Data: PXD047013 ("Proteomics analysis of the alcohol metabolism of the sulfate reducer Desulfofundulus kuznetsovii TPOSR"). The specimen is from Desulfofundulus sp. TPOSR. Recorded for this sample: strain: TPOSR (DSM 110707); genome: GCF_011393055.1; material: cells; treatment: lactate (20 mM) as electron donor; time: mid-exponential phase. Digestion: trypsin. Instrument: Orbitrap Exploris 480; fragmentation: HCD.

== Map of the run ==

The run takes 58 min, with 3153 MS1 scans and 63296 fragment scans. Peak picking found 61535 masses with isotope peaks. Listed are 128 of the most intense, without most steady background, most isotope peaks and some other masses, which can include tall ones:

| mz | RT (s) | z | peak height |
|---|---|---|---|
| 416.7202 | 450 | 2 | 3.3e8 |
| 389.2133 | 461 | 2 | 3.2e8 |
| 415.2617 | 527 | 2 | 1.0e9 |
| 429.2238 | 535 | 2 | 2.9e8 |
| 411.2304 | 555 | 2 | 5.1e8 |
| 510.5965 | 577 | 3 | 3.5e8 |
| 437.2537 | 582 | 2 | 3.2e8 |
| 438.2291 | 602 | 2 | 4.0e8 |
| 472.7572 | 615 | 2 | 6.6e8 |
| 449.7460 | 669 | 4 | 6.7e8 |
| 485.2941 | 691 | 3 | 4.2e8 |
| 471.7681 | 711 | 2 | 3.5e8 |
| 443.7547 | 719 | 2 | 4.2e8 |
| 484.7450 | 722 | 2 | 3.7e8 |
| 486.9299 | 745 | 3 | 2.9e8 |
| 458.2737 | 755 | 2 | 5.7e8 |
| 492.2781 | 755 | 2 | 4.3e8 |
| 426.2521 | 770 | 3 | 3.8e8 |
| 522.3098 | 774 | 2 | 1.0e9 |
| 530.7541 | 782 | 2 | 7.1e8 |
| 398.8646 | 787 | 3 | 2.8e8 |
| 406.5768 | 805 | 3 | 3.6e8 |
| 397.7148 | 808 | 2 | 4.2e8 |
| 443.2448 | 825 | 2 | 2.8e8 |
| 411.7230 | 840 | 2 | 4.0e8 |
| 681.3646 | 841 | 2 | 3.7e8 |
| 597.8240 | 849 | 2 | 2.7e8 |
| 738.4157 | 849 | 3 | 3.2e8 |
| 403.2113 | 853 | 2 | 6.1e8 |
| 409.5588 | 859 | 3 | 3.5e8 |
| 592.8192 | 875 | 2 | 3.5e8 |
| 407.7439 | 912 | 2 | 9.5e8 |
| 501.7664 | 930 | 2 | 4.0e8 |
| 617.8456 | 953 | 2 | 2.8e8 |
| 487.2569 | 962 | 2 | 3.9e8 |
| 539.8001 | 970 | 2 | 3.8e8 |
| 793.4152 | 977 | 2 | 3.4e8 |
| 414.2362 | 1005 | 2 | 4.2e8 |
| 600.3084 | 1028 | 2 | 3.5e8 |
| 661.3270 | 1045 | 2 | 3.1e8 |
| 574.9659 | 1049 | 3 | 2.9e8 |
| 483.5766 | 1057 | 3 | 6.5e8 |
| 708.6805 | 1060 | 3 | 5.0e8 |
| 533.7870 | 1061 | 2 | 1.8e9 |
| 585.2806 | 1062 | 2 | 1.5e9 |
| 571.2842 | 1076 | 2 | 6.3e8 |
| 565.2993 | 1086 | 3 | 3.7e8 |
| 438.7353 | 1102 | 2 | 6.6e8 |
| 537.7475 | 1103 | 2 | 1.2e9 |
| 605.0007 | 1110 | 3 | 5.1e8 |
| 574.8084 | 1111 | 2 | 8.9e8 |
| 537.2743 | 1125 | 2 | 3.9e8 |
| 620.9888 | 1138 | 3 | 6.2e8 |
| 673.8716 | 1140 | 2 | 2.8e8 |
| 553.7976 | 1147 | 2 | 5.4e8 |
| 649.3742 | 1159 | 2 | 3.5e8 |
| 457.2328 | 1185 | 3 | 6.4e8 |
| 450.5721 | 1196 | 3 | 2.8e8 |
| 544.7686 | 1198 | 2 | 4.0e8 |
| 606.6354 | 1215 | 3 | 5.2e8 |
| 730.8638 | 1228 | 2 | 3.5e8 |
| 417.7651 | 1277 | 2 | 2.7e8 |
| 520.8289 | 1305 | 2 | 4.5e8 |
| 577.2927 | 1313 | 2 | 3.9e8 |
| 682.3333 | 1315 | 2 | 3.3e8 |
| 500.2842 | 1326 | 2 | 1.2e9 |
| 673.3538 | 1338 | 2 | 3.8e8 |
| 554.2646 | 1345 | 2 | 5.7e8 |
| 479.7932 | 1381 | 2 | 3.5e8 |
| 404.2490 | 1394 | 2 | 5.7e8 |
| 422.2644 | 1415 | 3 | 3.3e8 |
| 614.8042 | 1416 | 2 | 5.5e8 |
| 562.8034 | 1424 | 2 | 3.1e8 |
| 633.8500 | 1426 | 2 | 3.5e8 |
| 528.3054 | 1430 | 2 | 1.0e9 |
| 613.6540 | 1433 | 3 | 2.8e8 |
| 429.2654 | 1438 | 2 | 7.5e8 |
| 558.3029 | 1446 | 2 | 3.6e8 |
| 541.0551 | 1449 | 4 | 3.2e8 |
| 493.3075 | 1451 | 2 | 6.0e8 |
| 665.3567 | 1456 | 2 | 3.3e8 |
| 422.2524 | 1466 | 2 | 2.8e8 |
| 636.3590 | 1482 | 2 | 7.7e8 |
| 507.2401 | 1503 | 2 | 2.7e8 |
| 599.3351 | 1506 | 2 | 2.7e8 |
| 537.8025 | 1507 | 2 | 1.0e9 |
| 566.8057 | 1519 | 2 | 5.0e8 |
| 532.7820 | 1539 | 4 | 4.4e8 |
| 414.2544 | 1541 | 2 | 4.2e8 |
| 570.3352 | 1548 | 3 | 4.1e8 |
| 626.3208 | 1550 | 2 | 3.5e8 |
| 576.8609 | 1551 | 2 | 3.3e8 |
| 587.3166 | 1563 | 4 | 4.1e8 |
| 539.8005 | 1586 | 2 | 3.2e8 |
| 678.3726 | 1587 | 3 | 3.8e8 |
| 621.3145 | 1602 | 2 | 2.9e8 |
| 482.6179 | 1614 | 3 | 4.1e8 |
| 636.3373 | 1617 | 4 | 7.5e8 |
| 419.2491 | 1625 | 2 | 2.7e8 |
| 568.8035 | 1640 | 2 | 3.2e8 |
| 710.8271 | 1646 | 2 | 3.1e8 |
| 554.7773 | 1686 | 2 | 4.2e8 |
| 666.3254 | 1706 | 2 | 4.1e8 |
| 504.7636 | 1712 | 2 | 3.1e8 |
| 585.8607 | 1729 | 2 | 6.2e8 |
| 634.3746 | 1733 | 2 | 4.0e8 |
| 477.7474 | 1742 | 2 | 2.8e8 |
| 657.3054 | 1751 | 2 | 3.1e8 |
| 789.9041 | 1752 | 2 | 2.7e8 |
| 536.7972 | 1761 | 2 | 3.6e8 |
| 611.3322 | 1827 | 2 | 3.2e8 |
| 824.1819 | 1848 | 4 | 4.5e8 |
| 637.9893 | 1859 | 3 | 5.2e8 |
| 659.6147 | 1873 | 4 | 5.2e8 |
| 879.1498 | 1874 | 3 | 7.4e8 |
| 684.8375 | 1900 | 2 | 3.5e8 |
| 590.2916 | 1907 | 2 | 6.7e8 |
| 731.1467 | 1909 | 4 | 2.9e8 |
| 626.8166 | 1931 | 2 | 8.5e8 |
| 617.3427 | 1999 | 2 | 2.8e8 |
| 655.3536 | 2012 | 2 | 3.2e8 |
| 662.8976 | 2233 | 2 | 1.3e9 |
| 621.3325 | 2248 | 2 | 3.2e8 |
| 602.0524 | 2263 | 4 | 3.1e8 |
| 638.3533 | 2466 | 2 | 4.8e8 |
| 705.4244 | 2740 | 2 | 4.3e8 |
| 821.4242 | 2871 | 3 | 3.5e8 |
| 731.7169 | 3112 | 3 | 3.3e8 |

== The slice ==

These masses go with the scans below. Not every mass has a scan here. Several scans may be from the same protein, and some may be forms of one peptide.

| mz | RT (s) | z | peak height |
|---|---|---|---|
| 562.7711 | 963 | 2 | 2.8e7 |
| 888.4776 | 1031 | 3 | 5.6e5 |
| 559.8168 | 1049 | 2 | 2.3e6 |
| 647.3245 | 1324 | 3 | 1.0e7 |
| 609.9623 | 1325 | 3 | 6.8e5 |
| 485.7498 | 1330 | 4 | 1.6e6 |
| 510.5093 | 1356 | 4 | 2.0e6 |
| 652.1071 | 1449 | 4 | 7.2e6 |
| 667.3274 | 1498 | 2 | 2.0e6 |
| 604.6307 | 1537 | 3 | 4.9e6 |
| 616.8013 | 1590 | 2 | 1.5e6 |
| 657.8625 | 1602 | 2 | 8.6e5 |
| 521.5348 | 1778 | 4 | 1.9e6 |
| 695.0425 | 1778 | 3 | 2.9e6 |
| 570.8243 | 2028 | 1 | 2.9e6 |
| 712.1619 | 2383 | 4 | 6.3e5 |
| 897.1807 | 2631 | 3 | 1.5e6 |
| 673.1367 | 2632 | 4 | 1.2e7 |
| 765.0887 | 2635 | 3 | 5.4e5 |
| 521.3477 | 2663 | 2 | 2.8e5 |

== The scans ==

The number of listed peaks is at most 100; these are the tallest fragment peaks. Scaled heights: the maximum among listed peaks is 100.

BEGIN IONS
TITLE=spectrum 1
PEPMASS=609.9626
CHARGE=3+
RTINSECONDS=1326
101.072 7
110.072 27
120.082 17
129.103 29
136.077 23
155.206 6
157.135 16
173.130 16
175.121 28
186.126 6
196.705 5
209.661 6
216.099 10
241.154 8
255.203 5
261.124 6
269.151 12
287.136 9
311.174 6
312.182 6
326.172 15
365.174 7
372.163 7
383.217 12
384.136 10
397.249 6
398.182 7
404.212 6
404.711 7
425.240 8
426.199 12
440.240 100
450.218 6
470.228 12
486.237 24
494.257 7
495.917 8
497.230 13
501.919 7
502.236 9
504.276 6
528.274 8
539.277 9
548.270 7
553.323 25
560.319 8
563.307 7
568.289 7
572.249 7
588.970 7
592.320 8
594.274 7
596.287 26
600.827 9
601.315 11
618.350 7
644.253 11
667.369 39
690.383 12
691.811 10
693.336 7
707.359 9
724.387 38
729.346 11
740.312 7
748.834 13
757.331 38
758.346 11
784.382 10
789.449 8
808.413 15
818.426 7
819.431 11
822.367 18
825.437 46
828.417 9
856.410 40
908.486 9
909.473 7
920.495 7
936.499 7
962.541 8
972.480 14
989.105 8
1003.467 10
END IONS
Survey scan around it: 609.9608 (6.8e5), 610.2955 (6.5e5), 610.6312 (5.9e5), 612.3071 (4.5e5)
Matched peaks:
ion	m/z
H immonium	110.072
Y immonium	136.077
y1+	175.121
b2+	261.124
y2+	312.182
y3+	383.217
HMD internal	384.136
b3+	398.182
y8-H2O++	404.212
y8-NH3++	404.711
y4+	440.240
y5+	553.323
b10-H2O++	572.249
PHMDI internal	594.274
b5+	644.253
y6+	667.369
y7-NH3+	707.359
y7+	724.387
a6+	729.346
b6+	757.331
y14++	784.382
y8-NH3+	808.413
y8+	825.437
a7+	828.417
b7+	856.410
y9+	972.480
First choice: YPHMDIVM[Oxidation]TGNIGAHR (very strong)

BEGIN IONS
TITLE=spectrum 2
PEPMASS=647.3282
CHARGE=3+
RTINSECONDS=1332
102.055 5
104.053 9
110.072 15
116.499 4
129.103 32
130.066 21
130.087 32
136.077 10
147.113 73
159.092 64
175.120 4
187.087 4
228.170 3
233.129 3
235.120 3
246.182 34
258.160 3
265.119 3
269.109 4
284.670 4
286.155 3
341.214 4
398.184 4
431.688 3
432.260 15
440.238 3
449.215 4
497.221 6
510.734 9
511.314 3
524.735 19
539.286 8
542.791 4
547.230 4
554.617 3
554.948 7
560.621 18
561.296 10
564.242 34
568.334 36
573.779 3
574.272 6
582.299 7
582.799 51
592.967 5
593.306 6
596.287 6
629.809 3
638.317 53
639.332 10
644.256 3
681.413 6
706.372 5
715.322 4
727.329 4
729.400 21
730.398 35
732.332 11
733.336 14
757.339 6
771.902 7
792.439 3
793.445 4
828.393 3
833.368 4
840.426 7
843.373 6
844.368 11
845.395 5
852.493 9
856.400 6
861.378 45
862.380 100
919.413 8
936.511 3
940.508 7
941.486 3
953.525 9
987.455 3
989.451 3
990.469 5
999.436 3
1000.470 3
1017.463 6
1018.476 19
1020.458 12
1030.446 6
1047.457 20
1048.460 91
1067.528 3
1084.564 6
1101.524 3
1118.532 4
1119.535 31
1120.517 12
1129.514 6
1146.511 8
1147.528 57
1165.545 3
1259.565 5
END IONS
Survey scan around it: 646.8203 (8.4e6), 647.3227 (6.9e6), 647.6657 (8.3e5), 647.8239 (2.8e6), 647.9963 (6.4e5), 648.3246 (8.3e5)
Against scan 1, the neutral mass is about 112.10 Da heavier. The peaks in common include that scan's b3+, b5+, b6+ and b7+. Moved by the same mass, divided by the ion's charge: scan 1's y9+ to 1084.564 (y10+ here), y14++ to 840.426 (y15++ here).
Matched peaks:
ion	m/z
M immonium	104.053
H immonium	110.072
y1-H2O+	129.103
y1-NH3+	130.087
Y immonium	136.077
y1+	147.113
a2+	233.129
b4++	265.119
y5++	284.670
y6++	341.214
b3+	398.184
HMDI internal	497.221
y4+	511.314
y10++	542.791
y15+++	560.621
y5+	568.334
b5+	644.256
y6+	681.413
y13++	706.372
b13++	715.322
b6+	757.339
y14++	771.902
y15++	840.426
y8+	852.493
b7+	856.400
y9-NH3+	936.511
y9+	953.525
b8+	987.455
y10-NH3+	1067.528
y10+	1084.564
b11+	1259.565
First choice: YPHMDIVMTGNIGAHRK (very strong)

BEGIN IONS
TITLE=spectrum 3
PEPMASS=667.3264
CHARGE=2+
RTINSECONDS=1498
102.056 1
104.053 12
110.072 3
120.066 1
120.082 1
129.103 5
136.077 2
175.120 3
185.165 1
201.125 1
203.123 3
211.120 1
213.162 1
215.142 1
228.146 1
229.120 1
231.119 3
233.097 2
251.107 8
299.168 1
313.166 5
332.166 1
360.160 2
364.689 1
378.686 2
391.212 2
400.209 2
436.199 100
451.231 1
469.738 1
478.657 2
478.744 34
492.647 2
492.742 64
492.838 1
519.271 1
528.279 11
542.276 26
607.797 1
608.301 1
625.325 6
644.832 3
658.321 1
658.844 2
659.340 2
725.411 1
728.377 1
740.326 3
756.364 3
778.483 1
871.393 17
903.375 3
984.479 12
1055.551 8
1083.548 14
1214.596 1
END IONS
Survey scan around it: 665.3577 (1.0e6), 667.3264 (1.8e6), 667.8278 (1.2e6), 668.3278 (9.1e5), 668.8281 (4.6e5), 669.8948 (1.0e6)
Matched peaks:
ion	m/z
y1-H2O+	102.056
M immonium	104.053
H immonium	110.072
y1+	120.066
Y immonium	136.077
IV-CO internal	185.165
DI-CO internal	201.125
VM-CO internal	203.123
b2-NH3+	211.120
IV internal	213.162
b2+	228.146
DI internal	229.120
VM internal	231.119
y2-H2O+	233.097
y2+	251.107
b5++	313.166
y3-H2O+	332.166
MDI internal	360.160
b6++	378.686
b3+	391.212
b7++	436.199
b8++	492.742
b9++	542.276
b10++	607.797
b5-NH3+	608.301
b5+	625.325
p-H2O++	658.321
b6+	756.364
b7+	871.393
b8+	984.479
a9+	1055.551
b9+	1083.548
b10+	1214.596
First choice: ARYPHMDIVMT (very strong)

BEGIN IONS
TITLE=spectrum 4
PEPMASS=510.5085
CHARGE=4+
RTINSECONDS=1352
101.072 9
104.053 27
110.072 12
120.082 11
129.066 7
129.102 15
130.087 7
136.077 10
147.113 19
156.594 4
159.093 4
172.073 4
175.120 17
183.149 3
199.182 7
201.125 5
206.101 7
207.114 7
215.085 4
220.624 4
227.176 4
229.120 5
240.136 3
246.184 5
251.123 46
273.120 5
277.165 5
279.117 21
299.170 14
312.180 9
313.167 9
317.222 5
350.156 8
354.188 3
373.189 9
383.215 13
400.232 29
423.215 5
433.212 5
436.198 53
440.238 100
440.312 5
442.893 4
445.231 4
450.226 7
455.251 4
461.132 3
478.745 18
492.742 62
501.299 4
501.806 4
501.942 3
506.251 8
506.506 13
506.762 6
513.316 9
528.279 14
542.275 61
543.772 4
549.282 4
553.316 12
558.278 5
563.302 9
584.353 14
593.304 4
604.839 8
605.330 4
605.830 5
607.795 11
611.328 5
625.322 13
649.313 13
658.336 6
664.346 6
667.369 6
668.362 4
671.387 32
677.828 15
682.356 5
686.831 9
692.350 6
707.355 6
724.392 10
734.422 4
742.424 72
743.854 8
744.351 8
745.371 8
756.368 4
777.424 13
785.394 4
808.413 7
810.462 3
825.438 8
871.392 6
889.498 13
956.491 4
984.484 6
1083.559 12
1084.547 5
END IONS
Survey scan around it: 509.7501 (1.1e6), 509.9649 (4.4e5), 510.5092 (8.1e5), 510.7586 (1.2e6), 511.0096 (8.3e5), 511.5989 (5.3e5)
Relative to scan 3, this peptide measures about 705.37 Da heavier. Recurring here: that scan's b6+, b7+, b7++, b8+, b8++, b9+, b9++ and b10++. Moved by the same mass: scan 3's y1+ to 825.438 (y8+ here), y2+ to 956.491 (y9+ here).
Matched peaks:
ion	m/z
GA-CO internal	101.072
M immonium	104.053
H immonium	110.072
GA internal	129.066
Y immonium	136.077
y2++	156.594
GN internal	172.073
y1+	175.120
DI-CO internal	201.125
y4++	220.624
DI internal	229.120
TGN internal	273.120
y5++	277.165
y2+	312.180
b5++	313.167
y7-NH3++	354.188
y3+	383.215
y4-NH3+	423.215
b7++	436.198
y4+	440.238
y9++	478.745
b8++	492.742
p-NH3++++	506.251
p-NH3++++ 13C	506.506
y10++	528.279
b9++	542.275
y5+	553.316
b10++	607.795
b5+	625.322
b11-H2O++	649.313
y6+	667.369
b12-H2O++	677.828
b12++	686.831
y7-NH3+	707.355
y7+	724.392
b13++	743.854
b13++ 13C	744.351
b6+	756.368
y8-NH3+	808.413
y8+	825.438
b7+	871.392
y9+	956.491
b8+	984.484
b9+	1083.559
First choice: ARYPHMDIVMTGNIGAHR (very strong)

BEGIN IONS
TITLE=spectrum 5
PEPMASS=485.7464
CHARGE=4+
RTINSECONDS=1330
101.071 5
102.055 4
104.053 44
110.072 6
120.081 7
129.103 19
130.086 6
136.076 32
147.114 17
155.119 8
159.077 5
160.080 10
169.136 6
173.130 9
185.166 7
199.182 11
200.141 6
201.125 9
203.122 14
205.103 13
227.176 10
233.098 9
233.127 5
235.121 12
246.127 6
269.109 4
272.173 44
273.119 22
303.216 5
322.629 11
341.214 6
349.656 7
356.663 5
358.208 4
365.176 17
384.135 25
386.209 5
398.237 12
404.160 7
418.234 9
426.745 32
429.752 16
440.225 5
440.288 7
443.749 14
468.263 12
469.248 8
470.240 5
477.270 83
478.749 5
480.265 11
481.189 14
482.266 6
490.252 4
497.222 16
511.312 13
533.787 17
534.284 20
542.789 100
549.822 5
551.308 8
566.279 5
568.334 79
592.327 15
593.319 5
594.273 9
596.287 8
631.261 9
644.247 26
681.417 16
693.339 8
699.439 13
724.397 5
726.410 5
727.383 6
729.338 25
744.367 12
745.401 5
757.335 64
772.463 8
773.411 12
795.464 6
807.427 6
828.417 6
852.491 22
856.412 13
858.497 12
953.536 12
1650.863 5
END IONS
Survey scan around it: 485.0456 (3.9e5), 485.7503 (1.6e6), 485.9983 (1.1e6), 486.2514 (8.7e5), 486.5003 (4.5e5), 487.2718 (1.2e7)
Same neutral mass as scan 2, at another charge and at about the same time. Shared peaks include scan 2's y1+, y4+, y5+, y6+, y6++, y8+, y9+ and y10++.
Matched peaks:
ion	m/z
M immonium	104.053
H immonium	110.072
y1-H2O+	129.103
y1-NH3+	130.086
Y immonium	136.076
y1+	147.114
TG internal	159.077
MT-CO internal	205.103
MT internal	233.098
a2+	233.127
PH internal	235.121
HM internal	269.109
TGN internal	273.119
y2+	303.216
b5++	322.629
y6++	341.214
HMD internal	384.135
y7++	398.237
MTGN internal	404.160
y8-NH3++	418.234
y8++	426.745
y9-H2O++	468.263
y9++	477.270
PHMD internal	481.189
HMDI internal	497.222
y4+	511.312
y10-H2O++	533.787
y10-NH3++	534.284
y10++	542.789
y5-NH3+	551.308
y5+	568.334
y11++	592.327
PHMDI internal	594.273
b5+	644.247
y6+	681.417
PHMDIV internal	693.339
a6+	729.338
b6+	757.335
y7+	795.464
a7+	828.417
y8+	852.491
b7+	856.412
y9+	953.536
First choice: YPHMDIVMTGNIGAHRK (very strong)

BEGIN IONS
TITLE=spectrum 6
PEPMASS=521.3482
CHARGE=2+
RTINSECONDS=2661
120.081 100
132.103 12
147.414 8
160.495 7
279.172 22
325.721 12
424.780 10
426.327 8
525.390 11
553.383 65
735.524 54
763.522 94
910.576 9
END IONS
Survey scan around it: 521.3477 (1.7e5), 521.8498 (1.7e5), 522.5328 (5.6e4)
Matched peaks:
ion	m/z
F immonium	120.081
y1+	132.103
y2+	279.172
b6++	325.721
a5+	525.390
b5+	553.383
a7+	735.524
b7+	763.522
First choice: RVVVVPLFL (very strong)

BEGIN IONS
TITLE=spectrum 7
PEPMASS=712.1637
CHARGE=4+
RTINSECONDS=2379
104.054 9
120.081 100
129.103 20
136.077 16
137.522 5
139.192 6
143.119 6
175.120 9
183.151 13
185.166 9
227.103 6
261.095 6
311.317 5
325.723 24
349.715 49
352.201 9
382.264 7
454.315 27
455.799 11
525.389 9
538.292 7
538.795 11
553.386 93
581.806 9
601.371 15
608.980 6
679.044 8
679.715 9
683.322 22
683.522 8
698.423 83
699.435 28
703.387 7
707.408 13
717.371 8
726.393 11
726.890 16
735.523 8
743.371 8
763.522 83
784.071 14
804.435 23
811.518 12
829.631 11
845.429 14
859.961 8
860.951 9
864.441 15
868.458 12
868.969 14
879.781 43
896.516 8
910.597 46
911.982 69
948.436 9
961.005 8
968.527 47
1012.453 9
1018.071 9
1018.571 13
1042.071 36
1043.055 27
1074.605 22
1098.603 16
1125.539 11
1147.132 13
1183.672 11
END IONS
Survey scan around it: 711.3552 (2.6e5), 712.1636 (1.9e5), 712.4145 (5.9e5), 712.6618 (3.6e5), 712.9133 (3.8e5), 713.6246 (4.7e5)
Relative to scan 6, this peptide measures about 1803.94 Da heavier. Shared peaks include that scan's b5+, b6++ and b7+.
Matched peaks:
ion	m/z
M immonium	104.054
F immonium	120.081
y1+	175.120
PE internal	227.103
b6++	325.723
y6++	349.715
b7++	382.264
b4+	454.315
b8++	455.799
a5+	525.389
b5+	553.386
y5+	601.371
b18+++	679.044
y6+	698.423
y12++	726.393
y12++ 13C	726.890
a7+	735.523
b7+	763.522
y14++	804.435
y7+	811.518
y15-NH3++	859.961
y15++	868.458
b8+	910.597
y16++	911.982
y17++	968.527
b18++	1018.071
b18++ 13C	1018.571
y18++	1042.071
b19++	1074.605
y19++	1098.603
y20++	1147.132
y10+	1183.672
First choice: RVVVVPLFLSQGVHMKEDIPEILAR (very strong)

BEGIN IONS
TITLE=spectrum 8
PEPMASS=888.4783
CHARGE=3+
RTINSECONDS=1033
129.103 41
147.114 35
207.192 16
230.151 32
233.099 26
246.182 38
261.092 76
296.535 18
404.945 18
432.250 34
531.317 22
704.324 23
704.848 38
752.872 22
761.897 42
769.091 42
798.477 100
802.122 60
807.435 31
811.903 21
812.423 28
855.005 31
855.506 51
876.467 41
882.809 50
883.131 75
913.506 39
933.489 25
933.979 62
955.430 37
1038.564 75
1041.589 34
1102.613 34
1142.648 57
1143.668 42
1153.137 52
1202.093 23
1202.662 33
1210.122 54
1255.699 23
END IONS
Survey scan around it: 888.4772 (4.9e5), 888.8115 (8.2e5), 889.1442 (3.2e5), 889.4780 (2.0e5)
Matched peaks:
ion	m/z
y1-H2O+	129.103
y1+	147.114
TK internal	230.151
a2+	233.099
y2+	246.182
b2+	261.092
y4+	432.250
y5+	531.317
b6+	704.324
b12++	704.848
b13-NH3++	752.872
y8+	798.477
b14++	811.903
y16++	855.005
y16++ 13C	855.506
p-NH3+++	882.809
y9+	913.506
b16++	933.489
b8+	955.430
y10+	1041.589
y11+	1142.648
First choice: MEVTKDNHPVEKLTKDPAVVGEVK (very strong)

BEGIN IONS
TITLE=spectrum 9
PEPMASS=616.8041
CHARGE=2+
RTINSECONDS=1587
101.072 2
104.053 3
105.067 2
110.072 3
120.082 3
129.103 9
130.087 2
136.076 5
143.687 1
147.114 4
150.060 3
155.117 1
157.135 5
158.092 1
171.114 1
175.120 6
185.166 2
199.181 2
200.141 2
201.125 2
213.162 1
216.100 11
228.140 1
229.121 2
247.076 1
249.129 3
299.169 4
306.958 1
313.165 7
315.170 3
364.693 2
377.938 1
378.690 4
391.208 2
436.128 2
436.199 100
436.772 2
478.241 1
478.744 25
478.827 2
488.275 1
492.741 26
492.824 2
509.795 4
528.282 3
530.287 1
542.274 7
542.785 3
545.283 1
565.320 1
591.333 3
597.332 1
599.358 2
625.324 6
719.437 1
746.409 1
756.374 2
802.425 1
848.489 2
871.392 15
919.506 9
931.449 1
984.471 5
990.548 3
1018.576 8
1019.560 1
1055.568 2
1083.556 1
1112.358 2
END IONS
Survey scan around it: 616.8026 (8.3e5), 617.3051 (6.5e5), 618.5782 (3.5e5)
Relative to scan 3, this peptide measures about 101.04 Da lighter. Shared peaks include that scan's b6+, b6++, b7+, b7++, b8+, b8++, b9+ and b9++. Shifted by that mass: scan 3's y2+ to 150.060 (y1+ here).
Matched peaks:
ion	m/z
M immonium	104.053
H immonium	110.072
Y immonium	136.076
y1+	150.060
IV-CO internal	185.166
DI-CO internal	201.125
IV internal	213.162
DI internal	229.121
MD internal	247.076
y2+	249.129
b5++	313.165
b6++	378.690
b3+	391.208
b7++	436.199
b8++	492.741
b9++	542.274
a5+	597.332
b5+	625.324
b6+	756.374
b7+	871.392
b8+	984.471
b9+	1083.556
First choice: ARYPHMDIVM (very strong)

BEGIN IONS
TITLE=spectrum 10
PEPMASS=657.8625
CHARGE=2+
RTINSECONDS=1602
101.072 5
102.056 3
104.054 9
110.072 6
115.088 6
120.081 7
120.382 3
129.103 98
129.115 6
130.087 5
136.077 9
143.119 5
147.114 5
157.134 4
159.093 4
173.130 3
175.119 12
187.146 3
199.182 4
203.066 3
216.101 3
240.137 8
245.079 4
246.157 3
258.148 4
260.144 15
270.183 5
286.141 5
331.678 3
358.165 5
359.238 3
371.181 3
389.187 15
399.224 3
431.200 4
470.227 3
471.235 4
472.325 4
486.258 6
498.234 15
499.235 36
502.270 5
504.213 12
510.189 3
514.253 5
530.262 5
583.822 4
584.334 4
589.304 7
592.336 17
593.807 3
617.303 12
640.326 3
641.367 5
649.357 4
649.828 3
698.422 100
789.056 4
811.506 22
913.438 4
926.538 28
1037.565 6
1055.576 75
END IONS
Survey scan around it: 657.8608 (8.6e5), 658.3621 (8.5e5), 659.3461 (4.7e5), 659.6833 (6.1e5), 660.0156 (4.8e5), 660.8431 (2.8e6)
Relative to scan 7, the neutral mass is about 1530.92 Da lighter. The peaks in common include that scan's y1+, y6+ and y7+.
Matched peaks:
ion	m/z
E immonium	102.056
M immonium	104.054
R immonium	129.115
y1+	175.119
ED internal	245.079
y2+	246.157
b2+	260.144
EDI internal	358.165
y3+	359.238
b3-H2O+	371.181
b3+	389.187
b8-NH3++	470.227
y4+	472.325
KEDI internal	486.258
b4+	504.213
y10-NH3++	583.822
y5-NH3+	584.334
a5+	589.304
y10++	592.336
b5+	617.303
y6+	698.422
y7+	811.506
y8+	926.538
y9-H2O+	1037.565
y9+	1055.576
First choice: MKEDIPEILAR (very strong)

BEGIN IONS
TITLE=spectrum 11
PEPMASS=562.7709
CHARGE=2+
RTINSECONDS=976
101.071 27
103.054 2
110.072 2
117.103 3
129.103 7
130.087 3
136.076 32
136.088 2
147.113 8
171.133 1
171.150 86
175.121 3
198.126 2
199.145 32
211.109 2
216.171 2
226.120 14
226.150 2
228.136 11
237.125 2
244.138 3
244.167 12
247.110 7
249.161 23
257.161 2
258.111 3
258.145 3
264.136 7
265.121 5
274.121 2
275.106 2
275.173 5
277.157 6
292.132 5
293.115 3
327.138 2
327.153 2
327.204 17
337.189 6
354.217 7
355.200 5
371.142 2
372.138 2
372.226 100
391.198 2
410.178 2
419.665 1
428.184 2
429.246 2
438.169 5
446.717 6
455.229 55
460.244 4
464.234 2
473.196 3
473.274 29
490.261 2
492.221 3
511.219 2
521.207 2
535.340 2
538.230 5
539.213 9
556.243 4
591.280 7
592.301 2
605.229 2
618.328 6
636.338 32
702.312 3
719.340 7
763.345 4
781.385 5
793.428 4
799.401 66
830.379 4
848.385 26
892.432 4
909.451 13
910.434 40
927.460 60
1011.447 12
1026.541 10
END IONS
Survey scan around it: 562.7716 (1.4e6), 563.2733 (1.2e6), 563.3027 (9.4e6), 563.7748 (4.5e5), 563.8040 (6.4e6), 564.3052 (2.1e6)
Matched peaks:
ion	m/z
Q immonium	101.071
y1-H2O+	129.103
y1-NH3+	130.087
Y immonium	136.076
y1+	147.113
y2+	244.167
a2+	249.161
b2+	277.157
y3-H2O+	355.200
y4+	460.244
y5+	591.280
y6-NH3+	702.312
y6+	719.340
y7-H2O+	830.379
y7+	848.385
y8+	1011.447
First choice: LYEQMSEPK (very strong)
Likely also present: VVQYYTPQK [z=2] - b2+ 199.145, y2+ 275.173, b3+ 327.204, y3+ 372.226, y4+ 473.274, y5+ 636.338, y6+ 799.401, y7+ 927.460

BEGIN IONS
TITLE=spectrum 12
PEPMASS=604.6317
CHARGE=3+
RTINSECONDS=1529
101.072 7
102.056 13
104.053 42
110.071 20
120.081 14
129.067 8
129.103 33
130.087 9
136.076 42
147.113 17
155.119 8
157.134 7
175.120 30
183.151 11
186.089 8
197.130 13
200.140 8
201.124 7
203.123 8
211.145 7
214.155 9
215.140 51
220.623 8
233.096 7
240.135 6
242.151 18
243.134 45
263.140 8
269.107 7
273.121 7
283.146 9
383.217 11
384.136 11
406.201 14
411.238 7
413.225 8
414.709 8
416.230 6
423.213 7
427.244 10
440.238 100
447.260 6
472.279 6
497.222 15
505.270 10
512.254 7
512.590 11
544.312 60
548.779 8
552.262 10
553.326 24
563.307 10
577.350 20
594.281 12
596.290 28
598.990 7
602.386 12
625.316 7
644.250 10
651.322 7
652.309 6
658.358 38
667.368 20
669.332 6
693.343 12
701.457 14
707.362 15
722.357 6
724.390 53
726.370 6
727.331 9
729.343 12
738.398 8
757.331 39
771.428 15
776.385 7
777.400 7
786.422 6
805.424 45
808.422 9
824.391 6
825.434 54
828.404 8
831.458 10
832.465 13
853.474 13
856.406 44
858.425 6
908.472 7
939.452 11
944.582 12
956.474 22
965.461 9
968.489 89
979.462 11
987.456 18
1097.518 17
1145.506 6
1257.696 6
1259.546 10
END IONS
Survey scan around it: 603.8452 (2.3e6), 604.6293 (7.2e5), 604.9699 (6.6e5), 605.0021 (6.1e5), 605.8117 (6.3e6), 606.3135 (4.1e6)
Against scan 1, this peptide measures about 15.99 Da lighter. Recurring here: scan 1's b7+, y1+, y3+, y4+, y5+, y6+, y7+ and y8+. Shifted by that mass, divided by the ion's charge: that scan's y9+ to 956.474, y14++ to 776.385.
Matched peaks:
ion	m/z
M immonium	104.053
H immonium	110.071
Y immonium	136.076
y1+	175.120
y4++	220.623
IGA internal	242.151
TGN internal	273.121
y3+	383.217
HMD internal	384.136
y8++	413.225
y4-NH3+	423.213
y4+	440.238
HMDI internal	497.222
y5+	553.326
b5+	644.250
y6+	667.368
PHMDIV internal	693.343
y7-NH3+	707.362
y7+	724.390
a6+	729.343
b6+	757.331
y14++	776.385
y8+	825.434
b7+	856.406
y9-NH3+	939.452
y9+	956.474
b8+	987.456
b10+	1145.506
b11+	1259.546
First choice: YPHMDIVMTGNIGAHR (very strong)

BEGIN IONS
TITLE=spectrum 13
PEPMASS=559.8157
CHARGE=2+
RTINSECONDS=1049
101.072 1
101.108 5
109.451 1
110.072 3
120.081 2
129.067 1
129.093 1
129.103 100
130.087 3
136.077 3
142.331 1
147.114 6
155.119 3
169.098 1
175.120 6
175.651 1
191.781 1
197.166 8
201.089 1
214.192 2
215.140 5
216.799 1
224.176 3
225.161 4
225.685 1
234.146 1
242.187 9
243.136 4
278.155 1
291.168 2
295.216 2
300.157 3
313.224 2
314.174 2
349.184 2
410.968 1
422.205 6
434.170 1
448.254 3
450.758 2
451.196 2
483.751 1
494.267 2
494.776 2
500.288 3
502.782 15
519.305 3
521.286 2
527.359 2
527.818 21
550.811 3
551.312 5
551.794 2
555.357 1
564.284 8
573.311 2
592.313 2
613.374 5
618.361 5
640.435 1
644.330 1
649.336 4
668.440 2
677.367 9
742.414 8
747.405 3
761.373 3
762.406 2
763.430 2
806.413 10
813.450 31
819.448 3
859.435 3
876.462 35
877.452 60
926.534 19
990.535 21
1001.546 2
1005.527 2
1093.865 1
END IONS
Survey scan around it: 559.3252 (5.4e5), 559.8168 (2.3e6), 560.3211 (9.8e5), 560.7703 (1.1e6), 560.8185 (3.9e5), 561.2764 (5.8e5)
Matched peaks:
ion	m/z
a1+	101.108
y1+	175.120
a2+	214.192
b2-H2O+	224.176
b2-NH3+	225.161
b2+	242.187
b3-H2O+	295.216
b3+	313.224
LAE internal	314.174
y3-NH3+	434.170
y3+	451.196
y4-CH4SO+	500.288
a5+	527.359
p-CH4SO++	527.818
p-H2O++	550.811
p-NH3++	551.312
b5+	555.357
y4+	564.284
y5-CH4SO+	613.374
b6+	668.440
y5+	677.367
y6-CH4SO+	742.414
y6+	806.413
y7-CH4SO+	813.450
y7-H2O+	859.435
y7+	877.452
y8-CH4SO+	926.534
y8+	990.535
First choice: KLAEIIM[Oxidation]ER (very strong)

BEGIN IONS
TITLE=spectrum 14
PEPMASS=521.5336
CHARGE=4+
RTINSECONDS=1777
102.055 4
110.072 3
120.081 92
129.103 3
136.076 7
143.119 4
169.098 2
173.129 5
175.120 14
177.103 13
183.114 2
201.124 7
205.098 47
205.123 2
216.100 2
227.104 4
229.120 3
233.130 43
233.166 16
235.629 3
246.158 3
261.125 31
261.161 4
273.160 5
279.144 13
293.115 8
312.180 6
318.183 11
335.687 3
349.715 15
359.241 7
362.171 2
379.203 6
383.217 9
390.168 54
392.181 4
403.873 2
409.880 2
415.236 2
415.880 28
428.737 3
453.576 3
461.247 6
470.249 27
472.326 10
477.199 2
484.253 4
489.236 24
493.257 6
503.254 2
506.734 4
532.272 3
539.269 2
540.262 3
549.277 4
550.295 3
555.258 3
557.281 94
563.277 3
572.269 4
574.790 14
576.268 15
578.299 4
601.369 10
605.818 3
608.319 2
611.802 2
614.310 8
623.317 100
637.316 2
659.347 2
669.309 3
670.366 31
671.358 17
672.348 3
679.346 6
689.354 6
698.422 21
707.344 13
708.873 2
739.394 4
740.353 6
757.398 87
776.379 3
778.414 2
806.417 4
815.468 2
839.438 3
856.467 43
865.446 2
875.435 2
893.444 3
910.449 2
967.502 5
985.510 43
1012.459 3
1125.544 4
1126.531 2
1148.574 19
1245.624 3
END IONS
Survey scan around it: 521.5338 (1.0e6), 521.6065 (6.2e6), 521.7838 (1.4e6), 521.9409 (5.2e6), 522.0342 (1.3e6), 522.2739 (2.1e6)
Compared with scan 7, the neutral mass is about 762.52 Da lighter. Shared peaks include scan 7's y1+, y5+, y6+ and y6++.
Matched peaks:
ion	m/z
E immonium	102.055
H immonium	110.072
F immonium	120.081
y1+	175.120
a2+	233.166
y2+	246.158
b2+	261.161
y6++	349.715
y3+	359.241
y4+	472.326
y5+	601.369
y16+++	608.319
y6+	698.422
First choice: FLSQGVHMKEDIPEILAR (strong)

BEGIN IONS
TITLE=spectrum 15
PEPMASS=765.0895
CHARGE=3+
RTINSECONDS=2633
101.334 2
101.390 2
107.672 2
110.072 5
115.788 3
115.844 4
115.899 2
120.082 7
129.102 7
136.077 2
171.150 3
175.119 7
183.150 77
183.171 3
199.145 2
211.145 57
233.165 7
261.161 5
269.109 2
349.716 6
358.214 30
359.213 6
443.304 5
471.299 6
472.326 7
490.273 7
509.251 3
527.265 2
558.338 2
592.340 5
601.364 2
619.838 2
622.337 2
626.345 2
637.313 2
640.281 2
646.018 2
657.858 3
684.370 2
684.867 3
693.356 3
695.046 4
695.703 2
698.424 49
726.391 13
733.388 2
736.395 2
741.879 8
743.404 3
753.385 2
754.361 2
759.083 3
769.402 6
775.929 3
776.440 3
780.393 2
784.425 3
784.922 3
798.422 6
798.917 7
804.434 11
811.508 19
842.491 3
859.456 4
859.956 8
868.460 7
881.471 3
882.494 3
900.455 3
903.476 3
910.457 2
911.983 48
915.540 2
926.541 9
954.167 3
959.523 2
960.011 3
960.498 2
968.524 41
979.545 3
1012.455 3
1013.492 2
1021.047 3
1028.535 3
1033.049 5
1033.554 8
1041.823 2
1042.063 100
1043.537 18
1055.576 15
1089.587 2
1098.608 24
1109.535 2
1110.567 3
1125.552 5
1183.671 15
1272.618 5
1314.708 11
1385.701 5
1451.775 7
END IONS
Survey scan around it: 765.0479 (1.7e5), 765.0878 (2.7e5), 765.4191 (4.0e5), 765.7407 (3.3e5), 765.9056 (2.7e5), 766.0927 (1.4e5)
Against scan 14, this peptide measures about 210.14 Da heavier. Shared peaks include scan 14's y1+, y4+, y5+, y6+ and y6++. Shifted by that mass: that scan's b2+ to 471.299 (b4+ here).
Matched peaks:
ion	m/z
H immonium	110.072
F immonium	120.082
y1+	175.119
a2+	183.150
b2+	211.145
LF-CO internal	233.165
LF internal	261.161
HM internal	269.109
y6++	349.716
b3+	358.214
a4+	443.304
b4+	471.299
y4+	472.326
b9++	490.273
b5+	558.338
y10++	592.340
y5+	601.364
b11++	619.838
y17+++	646.018
y11++	657.858
b12++	684.370
b12++ 13C	684.867
y18+++	695.046
y6+	698.424
y12++	726.391
b13++	741.879
b7+	743.404
p-H2O+++	759.083
y13++	775.929
b14++	798.422
b14++ 13C	798.917
y14++	804.434
y7+	811.508
b8+	842.491
y15-H2O++	859.456
y15-NH3++	859.956
y15++	868.460
y16-NH3++	903.476
y16++	911.983
y8+	926.541
y17-H2O++	959.523
y17-NH3++	960.011
y17++	968.524
b9+	979.545
y18-H2O++	1033.049
y18-NH3++	1033.554
y18++	1042.063
y9+	1055.576
y19-H2O++	1089.587
y19++	1098.608
b10+	1110.567
y10+	1183.671
y11+	1314.708
y12+	1451.775
First choice: PLFLSQGVHMKEDIPEILAR (very strong)

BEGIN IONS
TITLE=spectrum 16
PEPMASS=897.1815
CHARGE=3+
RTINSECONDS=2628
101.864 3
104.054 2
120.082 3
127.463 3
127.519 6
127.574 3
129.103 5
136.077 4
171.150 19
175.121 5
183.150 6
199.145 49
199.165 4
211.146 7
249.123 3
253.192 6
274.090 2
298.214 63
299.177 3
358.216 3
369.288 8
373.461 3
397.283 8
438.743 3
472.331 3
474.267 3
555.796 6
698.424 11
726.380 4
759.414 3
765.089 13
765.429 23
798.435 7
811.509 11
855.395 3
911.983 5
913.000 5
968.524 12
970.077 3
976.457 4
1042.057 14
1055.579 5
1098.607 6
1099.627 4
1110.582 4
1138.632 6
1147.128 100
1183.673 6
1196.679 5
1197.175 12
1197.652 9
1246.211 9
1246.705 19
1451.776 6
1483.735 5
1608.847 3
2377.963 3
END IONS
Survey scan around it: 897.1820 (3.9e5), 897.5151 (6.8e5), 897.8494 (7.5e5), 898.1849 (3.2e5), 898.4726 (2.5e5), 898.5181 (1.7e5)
Against scan 7, the neutral mass is about 156.10 Da lighter. Shared peaks include scan 7's y6+, y7+, y10+, y16++, y17++, y18++, y19++ and y20++. Moved by the same mass: that scan's b4+ to 298.214 (b3+ here), b5+ to 397.283 (b4+ here).
Matched peaks:
ion	m/z
M immonium	104.054
F immonium	120.082
a2+	171.150
y1+	175.121
PL-CO internal	183.150
b2+	199.145
PL internal	211.146
b3+	298.214
PLF internal	358.216
a4+	369.288
b4+	397.283
y4+	472.331
y6+	698.424
y7+	811.509
y16++	911.983
y17++	968.524
y18++	1042.057
y9+	1055.579
y19++	1098.607
y20++	1147.128
y10+	1183.673
y12+	1451.776
First choice: VVVVPLFLSQGVHMKEDIPEILAR (very strong)

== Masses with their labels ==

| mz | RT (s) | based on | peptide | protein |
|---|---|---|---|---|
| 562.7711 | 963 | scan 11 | LYEQMSEPK | nuoB |
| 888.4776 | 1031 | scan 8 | MEVTKDNHPVEKLTKDPAVVGEVK | nuoB |
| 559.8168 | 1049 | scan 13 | KLAEIIM[Oxidation]ER | CbiX protein (A0A1M6DKB4) |
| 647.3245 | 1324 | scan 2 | YPHMDIVMTGNIGAHRK | CbiX protein (A0A1M6DKB4) |
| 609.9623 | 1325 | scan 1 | YPHMDIVM[Oxidation]TGNIGAHR | CbiX protein (A0A1M6DKB4) |
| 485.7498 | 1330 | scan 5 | YPHMDIVMTGNIGAHRK | CbiX protein (A0A1M6DKB4) |
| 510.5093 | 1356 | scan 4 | ARYPHMDIVMTGNIGAHR | CbiX protein (A0A1M6DKB4) |
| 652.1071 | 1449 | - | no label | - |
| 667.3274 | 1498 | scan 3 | ARYPHMDIVMT | CbiX protein (A0A1M6DKB4) |
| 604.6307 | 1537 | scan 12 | YPHMDIVMTGNIGAHR | CbiX protein (A0A1M6DKB4) |
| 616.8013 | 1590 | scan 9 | ARYPHMDIVM | CbiX protein (A0A1M6DKB4) |
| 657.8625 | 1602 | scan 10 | MKEDIPEILAR | CbiX protein (A0A1M6DKB4) |
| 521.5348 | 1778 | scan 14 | FLSQGVHMKEDIPEILAR | CbiX protein (A0A1M6DKB4) |
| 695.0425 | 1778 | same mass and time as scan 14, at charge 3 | FLSQGVHMKEDIPEILAR | CbiX protein (A0A1M6DKB4) |
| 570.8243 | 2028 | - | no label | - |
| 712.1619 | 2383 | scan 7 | RVVVVPLFLSQGVHMKEDIPEILAR | CbiX protein (A0A1M6DKB4) |
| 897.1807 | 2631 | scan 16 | VVVVPLFLSQGVHMKEDIPEILAR | CbiX protein (A0A1M6DKB4) |
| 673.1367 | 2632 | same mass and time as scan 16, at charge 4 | VVVVPLFLSQGVHMKEDIPEILAR | CbiX protein (A0A1M6DKB4) |
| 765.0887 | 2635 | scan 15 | PLFLSQGVHMKEDIPEILAR | CbiX protein (A0A1M6DKB4) |
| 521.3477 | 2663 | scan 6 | RVVVVPLFL | CbiX protein (A0A1M6DKB4) |

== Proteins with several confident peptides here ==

- Scans 1, 2, 3, 4, 5, 6, 7, 9, 10, 12, 13, 14, 15 and 16: 12 peptides of CbiX protein (SAMN02745219_00948, A0A1M6DKB4, Desulfofundulus thermosubterraneus). These scans cover residues 63-87 and 90-116 of its 128 residues.
- Scans 8 and 11: 2 peptides of NADH-quinone oxidoreductase subunit B (nuoB, A0A1M6KVK7, Desulfofundulus thermosubterraneus). These scans cover residues 1-24 and 104-112 of its 179 residues.